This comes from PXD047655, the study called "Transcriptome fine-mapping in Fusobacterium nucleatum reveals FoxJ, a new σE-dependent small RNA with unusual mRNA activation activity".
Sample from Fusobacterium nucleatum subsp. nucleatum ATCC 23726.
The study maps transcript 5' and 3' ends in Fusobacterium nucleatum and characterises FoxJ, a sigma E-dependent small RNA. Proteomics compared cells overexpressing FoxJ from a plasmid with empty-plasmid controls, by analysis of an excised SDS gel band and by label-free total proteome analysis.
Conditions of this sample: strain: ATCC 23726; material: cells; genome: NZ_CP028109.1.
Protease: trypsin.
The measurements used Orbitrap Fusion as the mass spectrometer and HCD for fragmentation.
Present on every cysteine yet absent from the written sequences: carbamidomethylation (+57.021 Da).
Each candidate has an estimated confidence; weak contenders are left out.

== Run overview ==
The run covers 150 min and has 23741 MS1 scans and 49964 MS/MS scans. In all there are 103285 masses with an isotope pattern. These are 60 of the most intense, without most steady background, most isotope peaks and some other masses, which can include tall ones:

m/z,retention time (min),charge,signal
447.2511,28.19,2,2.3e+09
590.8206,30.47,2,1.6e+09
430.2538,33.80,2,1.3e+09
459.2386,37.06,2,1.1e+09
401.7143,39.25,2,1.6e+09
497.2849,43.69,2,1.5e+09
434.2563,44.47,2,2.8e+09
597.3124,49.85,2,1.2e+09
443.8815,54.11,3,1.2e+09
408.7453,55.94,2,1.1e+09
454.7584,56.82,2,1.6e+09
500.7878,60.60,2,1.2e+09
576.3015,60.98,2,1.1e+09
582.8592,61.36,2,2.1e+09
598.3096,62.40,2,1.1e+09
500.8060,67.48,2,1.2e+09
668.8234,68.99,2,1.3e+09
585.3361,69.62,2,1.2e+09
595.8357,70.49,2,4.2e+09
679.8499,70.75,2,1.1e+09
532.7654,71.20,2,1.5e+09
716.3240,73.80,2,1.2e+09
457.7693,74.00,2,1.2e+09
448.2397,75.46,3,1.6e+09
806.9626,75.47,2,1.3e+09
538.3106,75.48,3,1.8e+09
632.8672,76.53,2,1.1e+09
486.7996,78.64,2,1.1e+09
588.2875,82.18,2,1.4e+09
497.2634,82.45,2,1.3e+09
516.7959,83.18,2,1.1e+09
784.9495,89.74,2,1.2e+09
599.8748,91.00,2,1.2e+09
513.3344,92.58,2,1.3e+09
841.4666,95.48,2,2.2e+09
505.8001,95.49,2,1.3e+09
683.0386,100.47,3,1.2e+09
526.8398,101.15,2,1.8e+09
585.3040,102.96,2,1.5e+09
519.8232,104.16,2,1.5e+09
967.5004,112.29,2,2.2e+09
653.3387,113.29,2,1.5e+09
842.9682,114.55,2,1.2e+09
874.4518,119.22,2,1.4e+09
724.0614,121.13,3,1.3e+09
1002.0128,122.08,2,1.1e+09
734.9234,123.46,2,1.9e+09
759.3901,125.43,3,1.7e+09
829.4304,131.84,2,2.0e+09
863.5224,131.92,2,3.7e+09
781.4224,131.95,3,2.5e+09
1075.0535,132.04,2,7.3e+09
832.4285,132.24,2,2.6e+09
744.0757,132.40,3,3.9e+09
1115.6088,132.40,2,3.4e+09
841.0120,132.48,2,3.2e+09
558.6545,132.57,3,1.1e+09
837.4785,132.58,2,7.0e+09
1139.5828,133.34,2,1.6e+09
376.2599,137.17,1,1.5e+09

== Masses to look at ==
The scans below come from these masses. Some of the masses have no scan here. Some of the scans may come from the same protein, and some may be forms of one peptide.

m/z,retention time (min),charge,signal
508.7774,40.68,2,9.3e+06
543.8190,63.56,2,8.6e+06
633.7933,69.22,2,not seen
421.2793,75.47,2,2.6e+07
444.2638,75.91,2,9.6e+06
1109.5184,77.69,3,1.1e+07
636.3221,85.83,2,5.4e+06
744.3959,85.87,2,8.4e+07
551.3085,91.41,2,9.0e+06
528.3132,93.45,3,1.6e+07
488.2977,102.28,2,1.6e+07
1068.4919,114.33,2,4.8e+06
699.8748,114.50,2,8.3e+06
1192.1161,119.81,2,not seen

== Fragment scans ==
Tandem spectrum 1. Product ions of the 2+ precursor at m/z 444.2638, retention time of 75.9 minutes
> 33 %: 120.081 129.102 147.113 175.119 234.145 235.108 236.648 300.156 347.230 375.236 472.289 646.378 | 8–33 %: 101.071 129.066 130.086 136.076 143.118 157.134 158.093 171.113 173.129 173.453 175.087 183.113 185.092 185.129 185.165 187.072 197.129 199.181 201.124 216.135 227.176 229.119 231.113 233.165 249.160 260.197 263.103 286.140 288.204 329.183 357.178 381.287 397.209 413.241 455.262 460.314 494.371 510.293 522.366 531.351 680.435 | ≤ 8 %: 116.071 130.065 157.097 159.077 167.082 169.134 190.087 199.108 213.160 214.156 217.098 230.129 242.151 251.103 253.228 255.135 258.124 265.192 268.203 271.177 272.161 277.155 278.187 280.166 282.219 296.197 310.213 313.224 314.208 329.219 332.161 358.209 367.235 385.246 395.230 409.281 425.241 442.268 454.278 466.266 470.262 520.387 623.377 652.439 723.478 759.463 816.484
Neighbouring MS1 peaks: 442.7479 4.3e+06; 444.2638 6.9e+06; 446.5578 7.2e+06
Peak identities:
ion	m/z
a(2)	101.071
b(2)	129.066
y(1)-H2O	129.102
y(1)-NH3	130.086
y(1)	147.113
a(3)	214.156
y(2)-H2O	216.135
y(2)	234.145
b(3)	242.151
int(GLD)	286.140
int(ILS-H2O)	296.197
int(LDA)	300.156
int(ILS)	314.208
a(4)	329.183
y(3)-H2O	329.219
y(3)	347.230
b(4)	357.178
int(AILS)	385.246
int(LDAI)	413.241
y(4)	460.314
y(5)	531.351
y(6)	646.378
y(7)	759.463
y(8)	816.484
Potential peptides:
  AGLDAILSK [99%]

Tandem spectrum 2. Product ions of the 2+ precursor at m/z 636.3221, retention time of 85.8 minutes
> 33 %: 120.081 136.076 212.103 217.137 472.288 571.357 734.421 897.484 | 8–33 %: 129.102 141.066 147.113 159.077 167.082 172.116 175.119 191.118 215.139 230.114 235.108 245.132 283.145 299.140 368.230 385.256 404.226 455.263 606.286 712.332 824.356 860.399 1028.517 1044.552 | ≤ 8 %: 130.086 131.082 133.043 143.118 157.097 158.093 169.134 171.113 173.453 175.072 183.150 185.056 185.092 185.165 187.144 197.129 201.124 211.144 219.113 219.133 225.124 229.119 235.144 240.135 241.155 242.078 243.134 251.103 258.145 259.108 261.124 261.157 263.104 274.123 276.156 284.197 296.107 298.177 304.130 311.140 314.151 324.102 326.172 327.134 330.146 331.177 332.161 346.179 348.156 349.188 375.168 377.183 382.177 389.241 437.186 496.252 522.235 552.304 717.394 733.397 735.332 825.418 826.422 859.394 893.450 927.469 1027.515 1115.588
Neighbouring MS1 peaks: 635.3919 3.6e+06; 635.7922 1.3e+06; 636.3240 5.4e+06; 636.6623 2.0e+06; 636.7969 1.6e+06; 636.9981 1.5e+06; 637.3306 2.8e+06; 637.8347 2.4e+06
Peak identities:
ion	m/z
y(1)-H2O	129.102
y(1)-NH3	130.086
C(cam) immonium	133.043
Y immonium	136.076
y(1)	147.113
a(2)	217.137
b(2)	245.132
y(2)-H2O	258.145
y(2)	276.156
b(3)	346.179
y(5)-NH3++	348.156
y(3)	389.241
y(4)	552.304
y(5)	712.332
y(6)	825.418
y(8)	1027.515
Potential peptides:
  MITTLCYLEK [99%]

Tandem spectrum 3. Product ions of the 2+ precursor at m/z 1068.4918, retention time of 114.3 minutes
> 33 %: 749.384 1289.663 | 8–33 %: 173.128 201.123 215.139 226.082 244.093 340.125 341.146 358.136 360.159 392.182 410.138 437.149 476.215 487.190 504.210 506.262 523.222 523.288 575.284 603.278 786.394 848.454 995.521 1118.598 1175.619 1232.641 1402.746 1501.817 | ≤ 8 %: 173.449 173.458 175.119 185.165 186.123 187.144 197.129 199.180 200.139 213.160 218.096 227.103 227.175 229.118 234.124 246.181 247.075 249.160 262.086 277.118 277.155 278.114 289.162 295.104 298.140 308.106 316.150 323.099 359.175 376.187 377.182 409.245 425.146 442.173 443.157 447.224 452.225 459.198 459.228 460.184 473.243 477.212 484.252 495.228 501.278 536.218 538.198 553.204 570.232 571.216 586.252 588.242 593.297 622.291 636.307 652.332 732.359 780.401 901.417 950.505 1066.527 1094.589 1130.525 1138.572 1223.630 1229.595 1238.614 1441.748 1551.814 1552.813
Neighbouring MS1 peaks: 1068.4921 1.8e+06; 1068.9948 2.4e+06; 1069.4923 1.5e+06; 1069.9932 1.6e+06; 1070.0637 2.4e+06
Peak identities:
ion	m/z
b(2)-H2O	226.082
b(2)	244.093
y(2)	246.181
b(3)-H2O	340.125
int(PEN)	341.146
b(3)	358.136
int(FEV)	376.187
int(NYV)	377.182
y(3)	409.245
int(CFE)	437.149
int(FVPE)	473.243
int(NNFT)	477.212
b(4)-H2O	487.190
int(PENY)	504.210
y(4)-NH3	506.262
y(4)	523.288
int(CFEV)	536.218
int(TCFE)	538.198
b(5)-H2O	588.242
int(PENYV)	603.278
y(5)	652.332
y(6)-NH3	732.359
y(6)	749.384
y(7)	848.454
y(8)	995.521
y(9)	1094.589
y(10)	1223.630
Potential peptides:
  ENNFTCFEVFVPENYVK [99%]
Probable second peptide in the scan: IYDMIVIGGGPAGLSAGIYGGR (2+, m/z 1069.06): y(1) 175.119, b(2) 277.155, y(3) 289.162, b(3) 392.182, y(4) 452.225, b(4) 523.222, b(5) 636.307, y(8) 780.401, y(10) 950.505, y(12) 1118.598, y(13) 1175.619, y(14) 1232.641, y(15) 1289.663, y(16) 1402.746, y(17) 1501.817

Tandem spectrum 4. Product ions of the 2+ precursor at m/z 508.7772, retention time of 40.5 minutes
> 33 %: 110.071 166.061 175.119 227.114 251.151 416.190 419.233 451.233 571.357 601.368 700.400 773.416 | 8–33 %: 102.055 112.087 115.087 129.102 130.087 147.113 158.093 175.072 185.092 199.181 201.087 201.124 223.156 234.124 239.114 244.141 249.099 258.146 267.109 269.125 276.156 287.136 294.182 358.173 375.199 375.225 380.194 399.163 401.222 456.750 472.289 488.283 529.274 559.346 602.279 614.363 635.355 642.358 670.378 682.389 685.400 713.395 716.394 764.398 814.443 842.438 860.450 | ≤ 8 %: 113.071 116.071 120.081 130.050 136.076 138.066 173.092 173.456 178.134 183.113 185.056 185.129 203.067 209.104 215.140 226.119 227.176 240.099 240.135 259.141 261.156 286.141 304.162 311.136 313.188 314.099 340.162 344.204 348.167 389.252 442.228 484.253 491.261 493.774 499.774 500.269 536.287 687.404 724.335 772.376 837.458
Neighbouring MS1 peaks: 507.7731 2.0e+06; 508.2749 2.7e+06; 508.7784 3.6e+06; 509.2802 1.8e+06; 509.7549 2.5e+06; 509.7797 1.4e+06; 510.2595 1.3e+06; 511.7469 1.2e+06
Peak identities:
ion	m/z
E immonium	102.055
R-NH3 immonium	112.087
y(1)-NH3	158.093
y(1)	175.119
b(2)-NH3	227.114
b(2)	244.141
int(GDI)	286.141
y(2)-NH3	287.136
y(2)	304.162
y(3)-NH3	358.173
y(3)	375.199
b(4)-NH3	399.163
b(4)	416.190
y(8)-NH3++	456.750
y(4)	488.283
prec-H2O++	499.774
prec-NH3++	500.269
b(5)	529.274
y(5)	601.368
a(6)	614.363
b(6)	642.358
a(7)	685.400
b(7)	713.395
y(6)	716.394
y(7)	773.416
a(8)	814.443
b(8)	842.438
Potential peptides:
  SRGDILAER [99%]
Probable second peptide in the scan: IHEVM[+15.9949]ITR (2+, m/z 507.77): b(2) 251.151, b(3) 380.194, y(3) 389.252, y(4) 536.287, y(5) 635.355, y(6) 764.398

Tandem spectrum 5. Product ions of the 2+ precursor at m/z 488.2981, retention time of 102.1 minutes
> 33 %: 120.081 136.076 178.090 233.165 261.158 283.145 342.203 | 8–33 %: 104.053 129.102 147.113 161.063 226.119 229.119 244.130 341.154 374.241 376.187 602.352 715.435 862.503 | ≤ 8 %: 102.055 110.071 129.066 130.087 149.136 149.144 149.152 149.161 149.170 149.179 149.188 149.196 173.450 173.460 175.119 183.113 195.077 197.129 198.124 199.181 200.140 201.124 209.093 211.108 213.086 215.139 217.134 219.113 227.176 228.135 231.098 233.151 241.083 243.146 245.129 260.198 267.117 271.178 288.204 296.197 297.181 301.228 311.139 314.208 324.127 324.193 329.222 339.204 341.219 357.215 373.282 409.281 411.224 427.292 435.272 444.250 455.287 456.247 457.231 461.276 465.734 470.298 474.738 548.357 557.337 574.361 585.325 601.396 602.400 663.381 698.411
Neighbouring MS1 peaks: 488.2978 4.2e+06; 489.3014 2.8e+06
Peak identities:
ion	m/z
F immonium	120.081
y(1)-H2O	129.102
y(1)-NH3	130.087
y(1)	147.113
a(2)	233.165
b(2)-H2O	243.146
y(2)-NH3	244.130
b(2)	261.158
int(LLN)	341.219
int(LDL)	342.203
y(3)-NH3	357.215
b(3)	374.241
int(FLD)	376.187
int(LDLL)	455.287
y(4)-NH3	470.298
a(5)	574.361
y(5)-NH3	585.325
b(5)	602.352
y(6)-NH3	698.411
b(6)	715.435
y(7)	862.503
Potential peptides:
  IFLDLLNK [95%]

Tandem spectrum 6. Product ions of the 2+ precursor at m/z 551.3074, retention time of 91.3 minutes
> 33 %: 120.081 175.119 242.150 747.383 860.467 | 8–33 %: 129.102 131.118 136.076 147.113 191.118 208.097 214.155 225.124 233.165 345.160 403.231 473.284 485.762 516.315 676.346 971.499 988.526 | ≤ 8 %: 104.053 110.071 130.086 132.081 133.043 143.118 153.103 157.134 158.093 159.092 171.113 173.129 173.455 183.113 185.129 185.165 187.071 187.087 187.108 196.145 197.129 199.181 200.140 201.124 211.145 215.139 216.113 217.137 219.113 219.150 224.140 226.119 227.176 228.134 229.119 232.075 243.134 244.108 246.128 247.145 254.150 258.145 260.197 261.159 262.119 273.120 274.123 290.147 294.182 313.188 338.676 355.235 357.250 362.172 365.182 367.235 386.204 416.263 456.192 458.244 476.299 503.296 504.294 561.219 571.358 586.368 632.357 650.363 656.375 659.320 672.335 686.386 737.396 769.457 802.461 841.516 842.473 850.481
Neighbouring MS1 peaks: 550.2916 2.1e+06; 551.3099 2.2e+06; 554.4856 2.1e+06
Peak identities:
ion	m/z
C(cam) immonium	133.043
int(LA-CO)	157.134
y(1)-NH3	158.093
y(1)	175.119
int(LA)	185.129
int(LI-CO)	199.181
int(ID-CO)	201.124
a(2)	214.155
b(2)-H2O	224.140
b(2)-NH3	225.124
int(LI)	227.176
int(ID)	229.119
int(AC)	232.075
b(2)	242.150
int(CL-CO)	246.128
y(2)-NH3	273.120
int(CL)	274.123
y(2)	290.147
int(QLA)	313.188
y(5)++	338.676
int(LAC)	345.160
b(3)	355.235
y(3)-NH3	386.204
y(3)	403.231
int(LACL)	458.244
y(8)-H2O++	485.762
y(4)	516.315
y(5)-NH3	659.320
y(5)	676.346
y(6)	747.383
y(7)	860.467
y(8)-NH3	971.499
y(8)	988.526
Potential peptides:
  IQLACLIDR [99%]

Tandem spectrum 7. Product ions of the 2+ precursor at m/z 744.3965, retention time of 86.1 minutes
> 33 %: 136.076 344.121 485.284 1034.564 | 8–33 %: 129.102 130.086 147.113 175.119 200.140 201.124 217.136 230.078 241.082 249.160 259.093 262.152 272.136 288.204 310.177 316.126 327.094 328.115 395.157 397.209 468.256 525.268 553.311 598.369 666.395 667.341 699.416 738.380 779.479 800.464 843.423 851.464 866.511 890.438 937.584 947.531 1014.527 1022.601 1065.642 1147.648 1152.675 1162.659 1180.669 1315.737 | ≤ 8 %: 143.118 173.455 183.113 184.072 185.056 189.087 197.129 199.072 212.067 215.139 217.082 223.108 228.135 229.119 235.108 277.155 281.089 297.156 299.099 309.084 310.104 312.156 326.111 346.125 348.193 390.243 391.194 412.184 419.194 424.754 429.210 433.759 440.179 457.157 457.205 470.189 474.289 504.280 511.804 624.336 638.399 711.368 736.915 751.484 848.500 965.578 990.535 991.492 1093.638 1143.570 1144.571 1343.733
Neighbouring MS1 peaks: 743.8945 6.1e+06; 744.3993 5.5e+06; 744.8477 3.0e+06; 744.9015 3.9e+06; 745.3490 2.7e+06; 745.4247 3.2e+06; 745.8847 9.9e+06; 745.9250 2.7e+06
Peak identities: no assignments
Potential peptides: no peptide assigned
Some peaks fit a peptide that may have been co-isolated: ESEEYIAYLESR (2+, m/z 744.85): y(1) 175.119, b(2) 217.082, y(2) 262.152, b(3) 346.125, y(3) 391.194, y(4) 504.280, y(5) 667.341, y(6) 738.380, y(7) 851.464, y(8) 1014.527, y(9) 1143.570

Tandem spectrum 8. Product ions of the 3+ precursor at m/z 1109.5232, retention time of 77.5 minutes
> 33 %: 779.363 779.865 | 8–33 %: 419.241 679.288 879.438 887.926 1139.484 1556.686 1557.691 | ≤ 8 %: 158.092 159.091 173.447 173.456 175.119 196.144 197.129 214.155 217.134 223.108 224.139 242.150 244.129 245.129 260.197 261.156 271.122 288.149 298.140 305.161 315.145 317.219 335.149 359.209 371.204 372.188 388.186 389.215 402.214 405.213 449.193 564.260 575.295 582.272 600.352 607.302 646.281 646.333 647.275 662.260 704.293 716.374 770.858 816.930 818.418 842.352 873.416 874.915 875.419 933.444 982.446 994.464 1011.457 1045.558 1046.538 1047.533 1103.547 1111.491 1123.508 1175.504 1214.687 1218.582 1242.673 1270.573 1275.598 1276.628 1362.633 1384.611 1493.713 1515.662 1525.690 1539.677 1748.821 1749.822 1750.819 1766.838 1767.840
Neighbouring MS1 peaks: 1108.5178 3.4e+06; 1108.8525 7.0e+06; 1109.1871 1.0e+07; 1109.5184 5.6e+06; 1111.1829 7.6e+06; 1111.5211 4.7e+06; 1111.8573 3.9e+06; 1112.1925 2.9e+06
Peak identities: no assignments
Potential peptides: unknown

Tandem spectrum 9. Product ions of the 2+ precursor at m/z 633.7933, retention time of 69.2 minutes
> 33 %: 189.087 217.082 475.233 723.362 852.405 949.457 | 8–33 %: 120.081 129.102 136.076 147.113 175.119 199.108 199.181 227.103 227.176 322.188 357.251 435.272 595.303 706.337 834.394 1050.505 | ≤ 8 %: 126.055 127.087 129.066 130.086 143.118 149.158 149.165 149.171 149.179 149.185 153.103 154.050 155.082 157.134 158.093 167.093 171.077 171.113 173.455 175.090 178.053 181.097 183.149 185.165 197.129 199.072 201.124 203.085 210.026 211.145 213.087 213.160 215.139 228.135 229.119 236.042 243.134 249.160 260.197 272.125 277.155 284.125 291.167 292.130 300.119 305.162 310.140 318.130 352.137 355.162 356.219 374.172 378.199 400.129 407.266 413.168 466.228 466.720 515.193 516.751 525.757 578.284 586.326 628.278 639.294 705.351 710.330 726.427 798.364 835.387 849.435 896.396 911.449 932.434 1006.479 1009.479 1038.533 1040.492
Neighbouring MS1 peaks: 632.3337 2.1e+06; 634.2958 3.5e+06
Peak identities:
ion	m/z
F immonium	120.081
y(1)-NH3	158.093
int(TP-CO)	171.113
y(1)	175.119
int(TP-H2O)	181.097
a(2)	189.087
b(2)-H2O	199.072
int(TP)	199.108
b(2)	217.082
int(PE)	227.103
b(3)-H2O	300.119
y(2)-NH3	305.162
b(3)	318.130
y(2)	322.188
int(PEQ)	355.162
y(3)	435.272
y(7)-H2O++	466.228
y(7)-NH3++	466.720
y(7)++	475.233
int(PEQC)	515.193
y(8)-H2O++	516.751
y(8)++	525.757
y(4)	595.303
int(PEQCL)	628.278
y(5)-NH3	706.337
y(5)	723.362
y(6)-H2O	834.394
y(6)	852.405
y(7)-NH3	932.434
y(7)	949.457
y(8)	1050.505
Potential peptides:
  SETPEQCLFR [99%]

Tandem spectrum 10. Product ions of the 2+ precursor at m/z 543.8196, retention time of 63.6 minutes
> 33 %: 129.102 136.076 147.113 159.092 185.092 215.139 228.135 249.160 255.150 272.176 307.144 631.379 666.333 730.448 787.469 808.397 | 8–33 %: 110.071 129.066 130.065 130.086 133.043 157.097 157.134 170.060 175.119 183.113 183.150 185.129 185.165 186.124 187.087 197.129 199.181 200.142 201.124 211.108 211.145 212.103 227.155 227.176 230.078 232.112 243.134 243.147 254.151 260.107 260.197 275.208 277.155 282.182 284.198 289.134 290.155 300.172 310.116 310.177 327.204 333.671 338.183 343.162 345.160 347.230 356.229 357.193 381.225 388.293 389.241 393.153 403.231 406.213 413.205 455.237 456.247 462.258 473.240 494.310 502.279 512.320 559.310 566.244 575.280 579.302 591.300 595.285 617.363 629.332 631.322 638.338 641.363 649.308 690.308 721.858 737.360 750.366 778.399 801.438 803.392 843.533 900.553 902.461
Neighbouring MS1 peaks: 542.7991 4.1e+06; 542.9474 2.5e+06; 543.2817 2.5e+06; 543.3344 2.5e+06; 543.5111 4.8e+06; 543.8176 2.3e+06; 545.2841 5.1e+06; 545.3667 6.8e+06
Peak identities:
ion	m/z
y(1)-H2O	129.102
y(1)-NH3	130.086
y(1)	147.113
W immonium	159.092
a(2)	272.176
b(2)	300.172
b(3)	357.193
y(3)	389.241
b(9)-NH3++	462.258
y(6)	631.379
y(7)	730.448
y(8)	787.469
y(9)	900.553
Potential peptides:
  WLGVGGKLEK [99%]

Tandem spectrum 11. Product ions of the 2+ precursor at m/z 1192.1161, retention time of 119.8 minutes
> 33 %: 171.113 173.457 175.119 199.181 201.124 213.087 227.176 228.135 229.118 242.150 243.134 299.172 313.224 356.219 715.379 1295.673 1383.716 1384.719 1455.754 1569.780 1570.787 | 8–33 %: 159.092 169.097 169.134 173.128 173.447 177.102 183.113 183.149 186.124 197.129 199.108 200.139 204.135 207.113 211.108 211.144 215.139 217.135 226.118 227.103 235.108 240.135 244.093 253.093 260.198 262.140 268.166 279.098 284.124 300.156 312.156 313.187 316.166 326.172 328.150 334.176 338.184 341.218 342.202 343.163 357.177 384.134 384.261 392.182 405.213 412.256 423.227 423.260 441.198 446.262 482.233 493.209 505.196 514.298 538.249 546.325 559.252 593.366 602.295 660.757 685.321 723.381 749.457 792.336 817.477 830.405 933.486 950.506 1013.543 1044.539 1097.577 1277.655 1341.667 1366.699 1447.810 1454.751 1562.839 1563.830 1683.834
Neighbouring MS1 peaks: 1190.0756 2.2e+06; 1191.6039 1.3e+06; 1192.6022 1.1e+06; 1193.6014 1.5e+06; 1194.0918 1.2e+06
Peak identities:
ion	m/z
y(1)	175.119
a(2)	199.181
b(2)	227.176
y(2)	338.184
b(3)	356.219
y(4)	602.295
y(5)	715.379
y(6)	830.405
y(8)	1044.539
y(11)-NH3	1366.699
y(11)	1383.716
y(11) isotope	1384.719
y(12)	1454.751
y(12) isotope	1455.754
y(13)	1569.780
y(13) isotope	1570.787
Potential peptides:
  LLEVEN[+0.9840]IDAPLETIDITYYR selected as M+2 [70%]
  LLEVENIDAPLETIDITYYR selected as M+3 [20%]
A deamidated peptide is hard to tell from a heavier isotope of the unmodified one.

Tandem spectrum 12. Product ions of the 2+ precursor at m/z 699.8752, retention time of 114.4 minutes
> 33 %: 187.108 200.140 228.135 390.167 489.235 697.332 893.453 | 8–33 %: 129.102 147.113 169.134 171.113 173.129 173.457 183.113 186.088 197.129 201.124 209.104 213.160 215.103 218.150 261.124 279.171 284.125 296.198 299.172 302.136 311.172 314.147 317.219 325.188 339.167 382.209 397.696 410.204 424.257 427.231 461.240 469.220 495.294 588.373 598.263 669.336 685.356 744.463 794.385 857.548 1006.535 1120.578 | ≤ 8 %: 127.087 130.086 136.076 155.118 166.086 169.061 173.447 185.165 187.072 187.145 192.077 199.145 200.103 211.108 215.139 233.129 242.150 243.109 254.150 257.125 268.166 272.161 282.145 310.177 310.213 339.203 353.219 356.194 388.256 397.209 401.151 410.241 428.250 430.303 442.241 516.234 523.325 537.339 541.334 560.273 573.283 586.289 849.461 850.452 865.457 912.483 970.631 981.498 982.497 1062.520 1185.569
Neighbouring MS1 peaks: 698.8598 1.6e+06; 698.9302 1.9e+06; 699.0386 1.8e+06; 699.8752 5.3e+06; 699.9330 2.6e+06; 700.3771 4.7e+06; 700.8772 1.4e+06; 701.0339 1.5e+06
Peak identities:
ion	m/z
Y immonium	136.076
y(1)	166.086
b(2)	209.104
y(2)	279.171
int(VPV)	296.198
int(PVI)	310.213
int(PYE)	390.167
b(7)++	397.696
int(PVIN)	424.257
b(4)	469.220
int(PYEV)	489.235
int(PVINI)	537.339
int(PYEVP)	586.289
b(5)	598.263
a(6)	669.336
int(PYEVPV)	685.356
b(6)	697.332
b(7)	794.385
a(8)	865.457
b(8)	893.453
b(9)	1006.535
b(10)	1120.578
Potential peptides:
  AHPYEVPVINIF [99%]

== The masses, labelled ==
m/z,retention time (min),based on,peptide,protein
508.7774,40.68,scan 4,SRGDILAER,pyrR
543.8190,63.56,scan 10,WLGVGGKLEK,Putative mutator MutT protein (D5RFR5)
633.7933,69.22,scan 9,SETPEQCLFR,Putative mutator MutT protein (D5RFR5)
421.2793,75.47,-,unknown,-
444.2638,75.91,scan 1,AGLDAILSK,pyrR
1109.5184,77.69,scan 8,unknown,-
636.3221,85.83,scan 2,MITTLCYLEK,Putative mutator MutT protein (D5RFR5)
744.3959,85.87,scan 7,unknown,-
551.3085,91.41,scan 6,IQLACLIDR,pyrR
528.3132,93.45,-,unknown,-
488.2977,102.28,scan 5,IFLDLLNK,Putative mutator MutT protein (D5RFR5)
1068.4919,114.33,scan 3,ENNFTCFEVFVPENYVK,Putative mutator MutT protein (D5RFR5)
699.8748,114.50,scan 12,AHPYEVPVINIF,Putative mutator MutT protein (D5RFR5)
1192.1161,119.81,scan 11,LLEVEN[+0.9840]IDAPLETIDITYYR selected as M+2 (uncertain),pyrR

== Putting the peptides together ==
- Scans 1, 4, 6 and 11: 4 peptides of Bifunctional protein PyrR (pyrR, Q8RG90). These scans cover residues 42-50, 55-74, 115-123 and 129-137 of its 177 residues.
- Scans 2, 3, 5, 9, 10 and 12: 6 peptides of Putative mutator MutT protein (HMPREF0397_2050, D5RFR5). These scans cover residues 1-10, 31-50, 120-127, 152-168 and 241-252 of its 252 residues.